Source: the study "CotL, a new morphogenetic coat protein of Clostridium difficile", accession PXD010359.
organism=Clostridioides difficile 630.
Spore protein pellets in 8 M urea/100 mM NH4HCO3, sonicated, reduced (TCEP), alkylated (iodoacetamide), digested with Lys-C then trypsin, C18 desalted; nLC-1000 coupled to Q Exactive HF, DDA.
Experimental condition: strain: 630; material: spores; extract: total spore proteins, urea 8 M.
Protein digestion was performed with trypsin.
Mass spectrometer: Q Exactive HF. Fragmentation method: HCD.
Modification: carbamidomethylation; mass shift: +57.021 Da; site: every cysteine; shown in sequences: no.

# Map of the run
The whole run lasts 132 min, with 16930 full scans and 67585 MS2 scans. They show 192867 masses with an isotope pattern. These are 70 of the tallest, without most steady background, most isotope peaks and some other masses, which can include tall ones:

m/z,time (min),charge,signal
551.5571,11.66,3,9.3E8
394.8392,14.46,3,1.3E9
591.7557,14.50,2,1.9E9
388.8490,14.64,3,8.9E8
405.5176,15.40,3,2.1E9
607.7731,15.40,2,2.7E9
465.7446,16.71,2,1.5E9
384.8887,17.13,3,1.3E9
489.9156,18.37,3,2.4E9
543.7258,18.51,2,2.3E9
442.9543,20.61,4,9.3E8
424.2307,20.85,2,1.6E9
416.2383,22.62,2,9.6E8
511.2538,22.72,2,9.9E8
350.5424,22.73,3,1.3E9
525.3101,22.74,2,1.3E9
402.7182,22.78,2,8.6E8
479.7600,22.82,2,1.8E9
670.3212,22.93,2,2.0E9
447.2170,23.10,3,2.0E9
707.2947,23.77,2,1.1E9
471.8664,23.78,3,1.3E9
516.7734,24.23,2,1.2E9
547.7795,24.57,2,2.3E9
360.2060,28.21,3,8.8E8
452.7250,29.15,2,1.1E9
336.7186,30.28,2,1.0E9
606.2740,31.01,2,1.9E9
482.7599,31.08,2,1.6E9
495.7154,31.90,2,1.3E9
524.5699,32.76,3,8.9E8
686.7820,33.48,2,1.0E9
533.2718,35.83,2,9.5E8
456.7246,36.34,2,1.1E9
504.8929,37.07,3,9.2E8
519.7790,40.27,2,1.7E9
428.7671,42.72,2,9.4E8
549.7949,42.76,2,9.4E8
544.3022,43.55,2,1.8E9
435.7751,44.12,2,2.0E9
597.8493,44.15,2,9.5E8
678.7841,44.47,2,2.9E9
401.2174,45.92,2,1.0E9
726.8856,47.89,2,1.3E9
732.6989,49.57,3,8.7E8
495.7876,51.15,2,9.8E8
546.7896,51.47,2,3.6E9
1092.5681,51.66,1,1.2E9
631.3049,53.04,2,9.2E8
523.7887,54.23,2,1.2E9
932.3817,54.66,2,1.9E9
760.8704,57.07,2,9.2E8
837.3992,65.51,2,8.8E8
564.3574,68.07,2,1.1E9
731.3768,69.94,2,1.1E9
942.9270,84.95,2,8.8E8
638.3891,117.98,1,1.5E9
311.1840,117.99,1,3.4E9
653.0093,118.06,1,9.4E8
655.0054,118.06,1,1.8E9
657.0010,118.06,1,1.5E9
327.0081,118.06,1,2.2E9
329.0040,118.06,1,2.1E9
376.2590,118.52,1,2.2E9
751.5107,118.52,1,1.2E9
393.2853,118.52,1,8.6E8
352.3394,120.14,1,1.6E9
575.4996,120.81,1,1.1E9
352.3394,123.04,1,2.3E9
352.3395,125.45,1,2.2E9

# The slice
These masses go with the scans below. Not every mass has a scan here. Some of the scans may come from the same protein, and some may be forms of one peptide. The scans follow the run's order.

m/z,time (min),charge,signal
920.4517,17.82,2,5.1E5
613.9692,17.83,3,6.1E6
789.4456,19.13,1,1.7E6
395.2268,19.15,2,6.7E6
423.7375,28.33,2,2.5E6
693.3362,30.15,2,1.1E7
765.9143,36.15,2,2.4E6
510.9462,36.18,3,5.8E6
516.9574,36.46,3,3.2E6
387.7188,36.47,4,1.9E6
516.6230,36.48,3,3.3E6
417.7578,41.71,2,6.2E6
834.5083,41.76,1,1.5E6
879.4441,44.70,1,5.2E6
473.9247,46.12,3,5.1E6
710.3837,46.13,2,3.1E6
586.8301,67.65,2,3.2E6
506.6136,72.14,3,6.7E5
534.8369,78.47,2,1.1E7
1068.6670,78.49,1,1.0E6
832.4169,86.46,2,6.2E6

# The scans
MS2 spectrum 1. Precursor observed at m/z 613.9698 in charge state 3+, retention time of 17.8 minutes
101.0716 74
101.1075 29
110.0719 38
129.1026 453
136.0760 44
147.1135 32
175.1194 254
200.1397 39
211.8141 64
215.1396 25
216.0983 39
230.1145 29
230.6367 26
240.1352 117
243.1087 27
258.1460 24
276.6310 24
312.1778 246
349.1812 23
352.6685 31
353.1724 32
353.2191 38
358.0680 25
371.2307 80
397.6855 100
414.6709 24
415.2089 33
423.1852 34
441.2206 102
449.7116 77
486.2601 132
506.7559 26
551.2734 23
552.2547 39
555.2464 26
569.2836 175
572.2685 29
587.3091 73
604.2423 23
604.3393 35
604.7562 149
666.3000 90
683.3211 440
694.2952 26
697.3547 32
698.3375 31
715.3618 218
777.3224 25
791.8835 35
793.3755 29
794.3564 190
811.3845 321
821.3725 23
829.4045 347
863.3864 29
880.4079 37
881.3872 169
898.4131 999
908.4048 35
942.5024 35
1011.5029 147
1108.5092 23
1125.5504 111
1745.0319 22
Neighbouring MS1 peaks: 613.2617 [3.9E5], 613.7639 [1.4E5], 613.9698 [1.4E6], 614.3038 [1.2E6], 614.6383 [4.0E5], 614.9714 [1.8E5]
Peaks accounted for: 175.12 (y1 +R), 312.18 (y2 +H), 441.22 (y3 +E), 569.28 (y4 +Q), 683.32 (y5 +N), 811.38 (y6 +Q), 898.41 (y7 +S), 449.71 (y7^2+), 1011.50 (y8 +I), 1125.55 (y9 +N), 791.88 (y13^2+), 258.15 (b2 +KE), 371.23 (b3 +I), 486.26 (b4 +D), 587.31 (b5 +T), 715.36 (b6 +Q), 829.40 (b7 +N), 415.21 (b7^2+), 942.50 (b8 +I), 551.27 (y4-H2O), 552.25 (y4-NH3), 276.63 (y4-NH3^2+), 666.30 (y5-NH3), 793.38 (y6-H2O), 794.36 (y6-NH3), 397.69 (y6-NH3^2+), 880.41 (y7-H2O), 881.39 (y7-NH3), 1108.51 (y9-NH3), 240.14 (b2-H2O), 353.22 (b3-H2O), 697.35 (b6-H2O), 698.34 (b6-NH3), 349.18 (b6-H2O^2+), 506.76 (b9-NH3^2+), 101.11 (a1), 216.10 (SQ internal), 230.11 (TQ internal), 243.11 (QN internal), 101.07 (Q immonium), 110.07 (H immonium)
Putative peptide: KEIDTQNISQNQEHR, 0.99
Protein: Transcription termination factor Rho (rho, Q180Y6)

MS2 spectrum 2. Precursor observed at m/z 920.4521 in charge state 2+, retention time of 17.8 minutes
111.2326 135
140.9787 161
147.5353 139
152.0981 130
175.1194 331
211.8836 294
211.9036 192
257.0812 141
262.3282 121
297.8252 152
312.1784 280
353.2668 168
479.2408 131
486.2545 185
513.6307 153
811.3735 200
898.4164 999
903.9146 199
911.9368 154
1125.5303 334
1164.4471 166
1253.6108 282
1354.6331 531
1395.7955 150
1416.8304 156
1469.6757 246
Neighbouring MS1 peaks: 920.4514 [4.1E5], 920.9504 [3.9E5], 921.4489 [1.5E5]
The same neutral mass as scan 1, in a different charge state and at about the same time. Recurring here: scan 1's b4, y1, y2, y6, y7 and y9.
Peaks accounted for: 175.12 (y1 +R), 312.18 (y2 +H), 811.37 (y6), 898.42 (y7 +S), 1125.53 (y9 +NI), 1253.61 (y10 +Q), 1354.63 (y11 +T), 1469.68 (y12 +D), 486.25 (b4), 911.94 (p-NH3^2+)
Putative peptide: KEIDTQNISQNQEHR, 0.99
Protein: Transcription termination factor Rho (rho, Q180Y6)

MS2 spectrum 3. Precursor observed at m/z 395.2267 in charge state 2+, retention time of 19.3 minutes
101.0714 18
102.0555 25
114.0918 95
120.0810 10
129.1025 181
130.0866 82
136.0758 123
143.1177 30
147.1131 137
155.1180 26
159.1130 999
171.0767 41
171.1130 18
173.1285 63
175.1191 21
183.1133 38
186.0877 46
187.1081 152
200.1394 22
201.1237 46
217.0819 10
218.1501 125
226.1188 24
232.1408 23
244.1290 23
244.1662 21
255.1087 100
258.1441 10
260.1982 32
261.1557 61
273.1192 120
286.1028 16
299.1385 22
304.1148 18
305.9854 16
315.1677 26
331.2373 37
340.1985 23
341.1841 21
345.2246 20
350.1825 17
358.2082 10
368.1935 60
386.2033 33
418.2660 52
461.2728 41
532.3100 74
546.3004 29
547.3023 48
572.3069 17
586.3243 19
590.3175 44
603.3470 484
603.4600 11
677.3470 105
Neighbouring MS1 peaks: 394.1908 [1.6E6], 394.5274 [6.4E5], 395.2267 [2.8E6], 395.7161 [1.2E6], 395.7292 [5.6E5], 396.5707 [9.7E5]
Peaks accounted for: 147.11 (y1 +K), 218.15 (y2 +A), 331.24 (y3 +I), 418.27 (y4 +S), 532.31 (y5 +N), 603.35 (y6 +A), 187.11 (b2 +SV), 258.14 (b3 +A), 572.31 (b6 +NSI), 129.10 (y1-H2O), 130.09 (y1-NH3), 200.14 (y2-H2O), 201.12 (y2-NH3), 586.32 (y6-NH3), 159.11 (a2), 143.12 (VA-CO internal), 171.11 (VA internal), 186.09 (AN internal), 255.11 (ANS-H2O internal), 273.12 (ANS internal), 315.17 (NSI internal), 386.20 (ANSI internal)
Putative peptide: SVANSIAK, 0.99
Protein: Transcription termination factor Rho (rho, Q180Y6)

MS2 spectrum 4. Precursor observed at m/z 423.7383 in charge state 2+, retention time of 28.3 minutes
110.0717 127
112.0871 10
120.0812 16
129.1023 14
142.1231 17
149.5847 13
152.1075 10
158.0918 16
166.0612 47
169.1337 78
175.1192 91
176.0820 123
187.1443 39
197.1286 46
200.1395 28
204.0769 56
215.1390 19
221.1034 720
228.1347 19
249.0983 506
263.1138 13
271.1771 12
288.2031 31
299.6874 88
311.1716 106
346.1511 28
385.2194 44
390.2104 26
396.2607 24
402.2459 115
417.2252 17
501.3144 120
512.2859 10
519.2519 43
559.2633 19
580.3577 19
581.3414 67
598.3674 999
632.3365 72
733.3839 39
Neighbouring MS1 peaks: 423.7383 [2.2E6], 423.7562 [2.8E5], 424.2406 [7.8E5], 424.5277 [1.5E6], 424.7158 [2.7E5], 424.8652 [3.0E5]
Peaks accounted for: 175.12 (y1 +R), 390.21 (y3 +TN), 519.25 (y4 +E), 632.34 (y5 +L), 733.38 (y6 +T), 215.14 (b2 +LT), 158.09 (y1-NH3), 197.13 (b2-H2O), 187.14 (a2), 112.09 (R-NH3 immonium)
Putative peptide: LTLETNR, 0.90
Protein: Transcription termination factor Rho (rho, Q180Y6)

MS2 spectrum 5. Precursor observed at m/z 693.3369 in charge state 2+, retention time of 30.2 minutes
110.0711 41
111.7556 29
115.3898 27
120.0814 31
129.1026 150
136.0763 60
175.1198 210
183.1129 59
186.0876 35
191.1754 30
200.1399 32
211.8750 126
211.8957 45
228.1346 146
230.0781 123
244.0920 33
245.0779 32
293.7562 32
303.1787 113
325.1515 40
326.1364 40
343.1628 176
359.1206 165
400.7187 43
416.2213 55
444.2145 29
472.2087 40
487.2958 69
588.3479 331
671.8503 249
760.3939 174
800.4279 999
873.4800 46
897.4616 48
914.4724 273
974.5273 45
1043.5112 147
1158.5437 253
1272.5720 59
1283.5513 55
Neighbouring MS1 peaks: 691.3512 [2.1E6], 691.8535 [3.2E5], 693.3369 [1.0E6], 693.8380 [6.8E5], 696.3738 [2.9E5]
Peaks accounted for: 175.12 (y1 +R), 303.18 (y2 +Q), 487.30 (y4 +AI), 588.35 (y5 +T), 800.43 (y7 +PD), 400.72 (y7^2+), 914.47 (y8 +N), 1043.51 (y9 +E), 1158.54 (y10 +D), 228.13 (b2 +IN), 343.16 (b3 +D), 472.21 (b4 +E), 325.15 (b3-H2O), 326.14 (b3-NH3), 200.14 (a2), 230.08 (ND internal), 244.09 (EN internal), 245.08 (DE internal), 359.12 (NDE internal)
Putative peptide: INDENPDTAIQR, 0.99
Protein: Transcription termination factor Rho (rho, Q180Y6)

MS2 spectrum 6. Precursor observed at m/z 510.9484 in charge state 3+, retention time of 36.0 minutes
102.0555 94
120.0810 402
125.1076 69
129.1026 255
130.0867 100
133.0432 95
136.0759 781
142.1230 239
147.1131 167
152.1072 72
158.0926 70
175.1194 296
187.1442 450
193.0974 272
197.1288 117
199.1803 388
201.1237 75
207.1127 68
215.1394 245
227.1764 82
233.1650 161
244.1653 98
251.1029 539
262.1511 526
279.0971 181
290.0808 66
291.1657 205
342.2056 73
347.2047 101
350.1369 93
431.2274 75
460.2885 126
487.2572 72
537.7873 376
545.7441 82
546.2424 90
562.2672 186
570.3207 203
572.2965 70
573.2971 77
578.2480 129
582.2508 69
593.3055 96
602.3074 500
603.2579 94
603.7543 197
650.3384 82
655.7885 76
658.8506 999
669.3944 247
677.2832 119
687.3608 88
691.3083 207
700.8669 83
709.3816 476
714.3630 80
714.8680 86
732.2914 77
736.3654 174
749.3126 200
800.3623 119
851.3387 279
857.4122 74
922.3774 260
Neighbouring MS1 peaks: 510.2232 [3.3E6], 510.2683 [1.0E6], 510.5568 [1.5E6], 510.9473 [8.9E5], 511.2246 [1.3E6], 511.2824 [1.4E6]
Peaks accounted for: 175.12 (y1 +R), 347.20 (y3 +AT), 460.29 (y4 +I), 537.79 (y9^2+), 602.31 (y10^2+ +E), 658.85 (y11^2+ +L), 709.38 (y12^2+ +T), 215.14 (b2 +LT), 158.09 (y1-NH3), 593.31 (y10-H2O^2+), 650.34 (y11-NH3^2+), 700.87 (y12-NH3^2+), 197.13 (b2-H2O), 187.14 (a2), 102.06 (E immonium)
Putative peptide: LTLETNRNEIATR, 0.99
Protein: Transcription termination factor Rho (rho, Q180Y6)

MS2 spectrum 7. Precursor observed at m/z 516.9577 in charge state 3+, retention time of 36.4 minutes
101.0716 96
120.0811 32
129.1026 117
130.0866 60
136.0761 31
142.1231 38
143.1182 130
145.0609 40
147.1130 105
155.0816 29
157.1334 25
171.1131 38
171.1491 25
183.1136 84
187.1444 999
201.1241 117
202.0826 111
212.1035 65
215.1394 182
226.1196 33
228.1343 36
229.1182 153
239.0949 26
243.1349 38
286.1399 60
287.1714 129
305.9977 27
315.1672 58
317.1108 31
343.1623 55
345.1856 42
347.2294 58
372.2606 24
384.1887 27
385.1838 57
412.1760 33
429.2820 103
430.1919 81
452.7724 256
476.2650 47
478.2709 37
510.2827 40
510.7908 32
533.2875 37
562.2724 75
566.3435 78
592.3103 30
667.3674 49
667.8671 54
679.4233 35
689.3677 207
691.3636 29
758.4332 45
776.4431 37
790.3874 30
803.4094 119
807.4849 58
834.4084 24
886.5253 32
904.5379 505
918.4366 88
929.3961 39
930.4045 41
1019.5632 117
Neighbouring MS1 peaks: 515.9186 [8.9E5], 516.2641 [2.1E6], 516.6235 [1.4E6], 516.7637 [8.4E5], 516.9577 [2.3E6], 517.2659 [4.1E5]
Peaks accounted for: 147.11 (y1 +K), 372.26 (y3 +PK), 429.28 (y4 +G), 566.34 (y5 +H), 679.42 (y6 +L), 807.48 (y8 +GA), 904.54 (y9 +P), 452.77 (y9^2+), 1019.56 (y10 +D), 510.28 (y10^2+), 667.37 (y14^2+), 215.14 (b2 +TL), 129.10 (y1-H2O), 130.09 (y1-NH3), 187.14 (a2), 143.12 (GI-CO internal), 145.06 (SG internal), 155.08 (PG internal), 171.11 (GI internal), 183.11 (LS-H2O internal), 201.12 (LS internal), 202.08 (SGG internal), 226.12 (PGA internal), 228.13 (GGI internal), 229.12 (ID internal), 286.14 (GID internal), 315.17 (LSGG internal), 343.16 (GGID internal), 476.27 (PGALH internal), 533.29 (PGALHG internal), 667.87 (y14^2+ isotope)
Putative peptide: TLSGGIDPGALHGPKK via the M+1 peak, 0.99
Protein: Transcription termination factor Rho (rho, Q180Y6)

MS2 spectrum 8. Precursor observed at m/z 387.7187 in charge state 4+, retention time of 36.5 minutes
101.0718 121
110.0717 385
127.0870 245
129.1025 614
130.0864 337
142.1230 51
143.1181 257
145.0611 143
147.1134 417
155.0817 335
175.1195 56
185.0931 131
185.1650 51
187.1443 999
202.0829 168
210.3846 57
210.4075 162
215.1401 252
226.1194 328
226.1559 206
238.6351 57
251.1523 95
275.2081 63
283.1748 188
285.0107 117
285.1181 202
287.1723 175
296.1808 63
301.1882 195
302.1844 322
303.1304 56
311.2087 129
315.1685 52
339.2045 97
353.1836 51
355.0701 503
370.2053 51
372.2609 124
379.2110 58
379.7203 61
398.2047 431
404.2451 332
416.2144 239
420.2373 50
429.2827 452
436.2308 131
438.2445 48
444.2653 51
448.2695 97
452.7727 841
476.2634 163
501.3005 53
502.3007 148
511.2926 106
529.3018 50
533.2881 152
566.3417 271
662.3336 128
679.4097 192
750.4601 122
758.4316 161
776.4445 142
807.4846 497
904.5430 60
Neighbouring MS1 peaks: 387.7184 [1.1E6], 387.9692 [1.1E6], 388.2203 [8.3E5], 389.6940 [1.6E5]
Peaks accounted for: 147.11 (y1 +K), 275.21 (y2 +K), 372.26 (y3 +P), 429.28 (y4 +G), 566.34 (y5 +H), 750.46 (y7 +AL), 807.48 (y8 +G), 404.25 (y8^2+), 904.54 (y9 +P), 452.77 (y9^2+), 302.18 (y9^3+), 215.14 (b2 +TL), 416.21 (b5 +SGG), 529.30 (b6 +I), 129.10 (y1-H2O), 130.09 (y1-NH3), 398.20 (b5-H2O), 511.29 (b6-H2O), 187.14 (a2), 501.30 (a6), 127.09 (PG-CO internal), 145.06 (SG internal), 155.08 (PG internal), 202.08 (SGG internal), 226.12 (PGA internal), 226.16 (PK internal), 251.15 (LH internal), 283.17 (GPK internal), 315.17 (LSGG internal), 339.20 (PGAL internal), 379.21 (GALH internal), 420.24 (HGPK internal), 476.26 (PGALH internal), 110.07 (H immonium)
Putative peptide: TLSGGIDPGALHGPKK, 0.99
Protein: Transcription termination factor Rho (rho, Q180Y6)

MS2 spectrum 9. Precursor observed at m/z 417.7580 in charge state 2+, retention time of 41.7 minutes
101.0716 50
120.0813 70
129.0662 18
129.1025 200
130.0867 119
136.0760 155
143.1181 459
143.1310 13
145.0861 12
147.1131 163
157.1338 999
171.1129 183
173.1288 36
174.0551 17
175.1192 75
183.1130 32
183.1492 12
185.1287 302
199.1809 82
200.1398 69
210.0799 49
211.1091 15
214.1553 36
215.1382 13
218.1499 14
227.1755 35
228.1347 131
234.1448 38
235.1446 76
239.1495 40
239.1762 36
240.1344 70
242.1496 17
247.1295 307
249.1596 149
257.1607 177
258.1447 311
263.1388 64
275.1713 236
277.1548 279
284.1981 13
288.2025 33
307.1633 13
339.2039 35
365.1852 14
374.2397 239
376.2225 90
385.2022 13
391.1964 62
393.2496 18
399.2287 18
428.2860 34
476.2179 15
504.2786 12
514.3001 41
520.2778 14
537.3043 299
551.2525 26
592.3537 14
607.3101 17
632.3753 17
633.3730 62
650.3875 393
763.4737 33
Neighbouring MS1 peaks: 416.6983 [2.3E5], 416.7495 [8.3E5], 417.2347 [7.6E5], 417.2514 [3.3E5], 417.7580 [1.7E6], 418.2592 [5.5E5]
Peaks accounted for: 147.11 (y1 +K), 275.17 (y2 +Q), 374.24 (y3 +V), 537.30 (y4 +Y), 650.39 (y5 +L), 763.47 (y6 +L), 185.13 (b2 +AL), 129.10 (y1-H2O), 130.09 (y1-NH3), 257.16 (y2-H2O), 258.14 (y2-NH3), 520.28 (y4-NH3), 157.13 (a2), 199.18 (LL-CO internal), 200.14 (VQ-CO internal), 227.18 (LL internal), 228.13 (VQ internal), 235.14 (YV-CO internal), 249.16 (LY-CO internal), 263.14 (YV internal), 277.15 (LY internal), 376.22 (LYV internal), 391.20 (YVQ internal), 504.28 (LYVQ internal), 101.07 (Q immonium), 136.08 (Y immonium)
Putative peptide: ALLYVQK, 0.99
Protein: Transcription termination factor Rho (rho, Q180Y6)

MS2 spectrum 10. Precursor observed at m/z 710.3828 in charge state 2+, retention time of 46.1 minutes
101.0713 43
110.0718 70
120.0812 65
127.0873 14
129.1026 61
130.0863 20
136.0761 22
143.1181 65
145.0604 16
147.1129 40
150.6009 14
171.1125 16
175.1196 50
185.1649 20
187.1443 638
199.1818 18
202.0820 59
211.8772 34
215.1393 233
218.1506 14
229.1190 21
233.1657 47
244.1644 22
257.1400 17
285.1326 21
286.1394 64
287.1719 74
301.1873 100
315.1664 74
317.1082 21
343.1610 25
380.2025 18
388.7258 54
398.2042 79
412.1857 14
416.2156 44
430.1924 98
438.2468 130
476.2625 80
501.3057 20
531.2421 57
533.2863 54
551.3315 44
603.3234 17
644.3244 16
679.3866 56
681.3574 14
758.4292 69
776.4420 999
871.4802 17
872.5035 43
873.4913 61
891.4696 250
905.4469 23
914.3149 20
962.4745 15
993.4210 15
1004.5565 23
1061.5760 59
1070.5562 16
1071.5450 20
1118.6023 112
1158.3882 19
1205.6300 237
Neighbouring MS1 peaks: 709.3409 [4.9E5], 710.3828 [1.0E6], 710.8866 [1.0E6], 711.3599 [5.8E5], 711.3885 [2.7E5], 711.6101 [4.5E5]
Relative to scan 8, this peptide measures about 128.09 Da lighter. The peaks in common include scan 8's b2, b5 and y1. Shifted by that mass: that scan's y3 to 244.16 (y2 here), y4 to 301.19 (y3 here), y5 to 438.25 (y4 here), y8 to 679.39 (y7 here), y9 to 776.44 (y8 here).
Peaks accounted for: 147.11 (y1 +K), 244.16 (y2 +P), 301.19 (y3 +G), 438.25 (y4 +H), 551.33 (y5 +L), 679.39 (y7 +GA), 776.44 (y8 +P), 388.73 (y8^2+), 891.47 (y9 +D), 1004.56 (y10 +I), 1061.58 (y11 +G), 1118.60 (y12 +G), 1205.63 (y13 +S), 603.32 (y13^2+), 215.14 (b2 +TL), 416.22 (b5 +SGG), 644.32 (b7 +ID), 129.10 (y1-H2O), 130.09 (y1-NH3), 398.20 (b5-H2O), 187.14 (a2), 143.12 (GI-CO internal), 145.06 (SG internal), 171.11 (GI internal), 202.08 (SGG internal), 229.12 (ID internal), 286.14 (GID internal), 315.17 (LSGG internal), 343.16 (GGID internal), 476.26 (PGALH internal), 533.29 (PGALHG internal), 110.07 (H immonium)
Putative peptide: TLSGGIDPGALHGPK, 0.99
Protein: Transcription termination factor Rho (rho, Q180Y6)

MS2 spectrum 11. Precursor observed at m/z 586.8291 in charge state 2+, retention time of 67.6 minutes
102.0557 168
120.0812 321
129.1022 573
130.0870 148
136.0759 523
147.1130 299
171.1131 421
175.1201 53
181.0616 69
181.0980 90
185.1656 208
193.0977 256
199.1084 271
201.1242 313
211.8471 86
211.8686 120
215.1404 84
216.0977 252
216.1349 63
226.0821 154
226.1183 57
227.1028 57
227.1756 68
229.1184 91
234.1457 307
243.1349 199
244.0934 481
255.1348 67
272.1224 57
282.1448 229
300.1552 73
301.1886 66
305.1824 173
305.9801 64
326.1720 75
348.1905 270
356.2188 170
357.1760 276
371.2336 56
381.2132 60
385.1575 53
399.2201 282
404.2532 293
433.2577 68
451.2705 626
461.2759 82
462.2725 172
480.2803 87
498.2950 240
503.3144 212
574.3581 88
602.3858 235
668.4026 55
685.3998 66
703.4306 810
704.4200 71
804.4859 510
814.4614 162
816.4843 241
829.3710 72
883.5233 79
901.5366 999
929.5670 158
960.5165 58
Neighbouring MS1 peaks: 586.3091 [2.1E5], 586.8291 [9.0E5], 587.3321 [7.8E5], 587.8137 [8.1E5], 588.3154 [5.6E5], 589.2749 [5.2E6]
Peaks accounted for: 147.11 (y1 +K), 234.15 (y2 +S), 348.19 (y3 +N), 461.28 (y4 +I), 574.36 (y5 +I), 816.48 (y7 +IE), 929.57 (y8 +L), 244.09 (b2 +NE), 357.18 (b3 +L), 129.10 (y1-H2O), 130.09 (y1-NH3), 216.13 (y2-H2O), 226.08 (b2-H2O), 216.10 (a2), 356.22 (ELI internal), 102.06 (E immonium)
Putative peptide: NELIEIINSK, 0.99
Protein: Transcription termination factor Rho (rho, Q180Y6)

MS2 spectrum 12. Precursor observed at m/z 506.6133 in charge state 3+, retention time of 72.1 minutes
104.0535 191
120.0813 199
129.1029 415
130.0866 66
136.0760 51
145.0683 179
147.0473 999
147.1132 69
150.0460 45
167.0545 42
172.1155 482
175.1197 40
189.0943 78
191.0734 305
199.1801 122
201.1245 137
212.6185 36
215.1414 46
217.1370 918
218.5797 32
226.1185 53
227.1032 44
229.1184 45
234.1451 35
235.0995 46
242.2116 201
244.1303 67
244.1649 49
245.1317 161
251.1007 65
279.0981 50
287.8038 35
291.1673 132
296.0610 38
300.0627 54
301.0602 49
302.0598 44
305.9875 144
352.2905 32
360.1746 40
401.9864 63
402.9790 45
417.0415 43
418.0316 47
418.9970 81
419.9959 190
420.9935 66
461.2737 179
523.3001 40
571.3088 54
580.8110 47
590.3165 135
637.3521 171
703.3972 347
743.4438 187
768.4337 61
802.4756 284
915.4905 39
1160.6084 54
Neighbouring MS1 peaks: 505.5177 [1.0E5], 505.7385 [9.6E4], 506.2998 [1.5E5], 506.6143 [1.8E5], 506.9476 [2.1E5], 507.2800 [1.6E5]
Peaks accounted for: 147.11 (y1 +K), 234.15 (y2 +S), 291.17 (y3 +G), 461.27 (y5 +GL), 590.32 (y6 +E), 703.40 (y7 +L), 802.48 (y8 +V), 523.30 (y10^2+ +DK), 1160.61 (y11 +D), 580.81 (y11^2+), 637.35 (y12^2+ +L), 245.13 (b2 +MI), 129.10 (y1-H2O), 130.09 (y1-NH3), 217.14 (a2), 104.05 (M immonium)
Putative peptide: MILDDKVLEGLGSK, 0.99
Protein: Transcription termination factor Rho (rho, Q180Y6)

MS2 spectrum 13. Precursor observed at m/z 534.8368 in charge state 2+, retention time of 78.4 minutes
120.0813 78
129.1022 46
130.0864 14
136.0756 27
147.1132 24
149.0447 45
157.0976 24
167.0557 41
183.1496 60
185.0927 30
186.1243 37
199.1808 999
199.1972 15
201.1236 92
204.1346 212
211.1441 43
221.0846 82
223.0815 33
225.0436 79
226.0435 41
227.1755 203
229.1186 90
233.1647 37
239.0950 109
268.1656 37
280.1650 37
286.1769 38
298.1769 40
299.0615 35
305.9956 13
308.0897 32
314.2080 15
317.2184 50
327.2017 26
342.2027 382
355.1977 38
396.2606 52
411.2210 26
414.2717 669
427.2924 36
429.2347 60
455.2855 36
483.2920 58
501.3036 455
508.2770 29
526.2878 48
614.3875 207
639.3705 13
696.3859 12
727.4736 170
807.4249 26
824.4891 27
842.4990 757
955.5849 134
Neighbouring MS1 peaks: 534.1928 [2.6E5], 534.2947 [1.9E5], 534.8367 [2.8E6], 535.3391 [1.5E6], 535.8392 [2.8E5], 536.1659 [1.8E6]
Peaks accounted for: 147.11 (y1 +K), 204.13 (y2 +G), 317.22 (y3 +I), 414.27 (y4 +P), 501.30 (y5 +S), 614.39 (y6 +I), 727.47 (y7 +L), 842.50 (y8 +D), 955.58 (y9 +I), 227.18 (b2 +II), 342.20 (b3 +D), 455.29 (b4 +L), 129.10 (y1-H2O), 130.09 (y1-NH3), 186.12 (y2-H2O), 396.26 (y4-H2O), 483.29 (y5-H2O), 824.49 (y8-H2O), 199.18 (a2), 314.21 (a3), 427.29 (a4), 157.10 (SP-CO internal), 183.15 (PI-CO internal), 185.09 (SP internal), 201.12 (IS internal), 211.14 (PI internal), 229.12 (ID internal), 268.17 (PIG internal), 280.17 (ISP-H2O internal), 298.18 (ISP internal), 355.20 (SPIG internal), 429.23 (DLIS internal)
Putative peptide: IIDLISPIGK, 0.99
Protein: Transcription termination factor Rho (rho, Q180Y6)

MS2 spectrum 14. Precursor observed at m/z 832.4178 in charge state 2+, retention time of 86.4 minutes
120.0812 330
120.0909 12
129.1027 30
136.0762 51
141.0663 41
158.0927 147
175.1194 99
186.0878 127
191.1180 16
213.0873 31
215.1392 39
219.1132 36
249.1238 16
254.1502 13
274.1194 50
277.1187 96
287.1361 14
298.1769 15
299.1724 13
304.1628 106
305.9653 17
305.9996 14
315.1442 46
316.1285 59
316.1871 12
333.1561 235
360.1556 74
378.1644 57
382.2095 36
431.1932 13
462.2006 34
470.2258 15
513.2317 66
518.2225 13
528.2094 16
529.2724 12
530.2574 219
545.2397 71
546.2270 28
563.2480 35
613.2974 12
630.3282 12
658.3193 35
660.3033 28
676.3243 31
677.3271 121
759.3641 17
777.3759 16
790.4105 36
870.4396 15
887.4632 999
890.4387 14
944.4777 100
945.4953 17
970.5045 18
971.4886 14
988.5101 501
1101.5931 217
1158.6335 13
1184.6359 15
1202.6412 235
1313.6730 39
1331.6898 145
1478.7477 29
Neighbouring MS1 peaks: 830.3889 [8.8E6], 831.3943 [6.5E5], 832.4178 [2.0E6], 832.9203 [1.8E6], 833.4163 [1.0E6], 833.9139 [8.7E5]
Peaks accounted for: 175.12 (y1 +R), 304.16 (y2 +E), 530.26 (y4 +PE), 677.33 (y5 +F), 790.41 (y6 +I), 887.46 (y7 +P), 988.51 (y8 +T), 1101.59 (y9 +L), 1202.64 (y10 +T), 1331.69 (y11 +E), 1478.75 (y12 +F), 186.09 (b2 +NA), 333.16 (b3 +F), 462.20 (b4 +E), 563.25 (b5 +T), 676.32 (b6 +L), 777.38 (b7 +T), 287.14 (y2-NH3), 513.23 (y4-NH3), 660.30 (y5-NH3), 870.44 (y7-NH3), 971.49 (y8-NH3), 1184.64 (y10-H2O), 1313.67 (y11-H2O), 315.14 (b3-H2O), 316.13 (b3-NH3), 545.24 (b5-H2O), 546.23 (b5-NH3), 658.32 (b6-H2O), 759.36 (b7-H2O), 158.09 (a2), 191.12 (AF-CO internal), 215.14 (TL internal), 219.11 (AF internal), 249.12 (FE-CO internal), 277.12 (FE internal), 298.18 (TLT-H2O internal), 316.19 (TLT internal), 360.16 (FET-H2O internal), 378.16 (FET internal), 120.08 (F immonium)
Putative peptide: NAFETLTPIFPEER, 0.99
Protein: Transcription termination factor Rho (rho, Q180Y6)

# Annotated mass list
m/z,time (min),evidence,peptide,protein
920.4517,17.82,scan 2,KEIDTQNISQNQEHR,rho
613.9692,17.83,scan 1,KEIDTQNISQNQEHR,rho
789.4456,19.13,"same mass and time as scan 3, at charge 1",SVANSIAK,rho
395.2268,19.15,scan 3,SVANSIAK,rho
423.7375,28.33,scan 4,LTLETNR,rho
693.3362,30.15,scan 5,INDENPDTAIQR,rho
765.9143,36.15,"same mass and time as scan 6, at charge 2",LTLETNRNEIATR,rho
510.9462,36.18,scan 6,LTLETNRNEIATR,rho
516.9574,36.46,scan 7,TLSGGIDPGALHGPKK via the M+1 peak,rho
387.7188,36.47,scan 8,TLSGGIDPGALHGPKK,rho
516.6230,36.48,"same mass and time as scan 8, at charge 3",TLSGGIDPGALHGPKK,rho
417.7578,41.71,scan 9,ALLYVQK,rho
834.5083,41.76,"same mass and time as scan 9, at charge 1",ALLYVQK,rho
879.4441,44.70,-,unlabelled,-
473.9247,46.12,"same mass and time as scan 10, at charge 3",TLSGGIDPGALHGPK,rho
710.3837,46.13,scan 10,TLSGGIDPGALHGPK,rho
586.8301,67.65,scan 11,NELIEIINSK,rho
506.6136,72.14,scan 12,MILDDKVLEGLGSK,rho
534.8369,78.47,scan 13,IIDLISPIGK,rho
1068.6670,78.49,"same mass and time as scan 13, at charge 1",IIDLISPIGK,rho
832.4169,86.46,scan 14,NAFETLTPIFPEER,rho

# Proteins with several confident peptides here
- Scans 1, 2, 3, 4, 5, 6, 7, 8, 9, 10, 11, 12, 13 and 14: 12 peptides of Transcription termination factor Rho (rho, Q180Y6). These scans cover residues 1-14, 37-46, 96-110, 225-280, 300-307 and 394-409 of its 529 residues.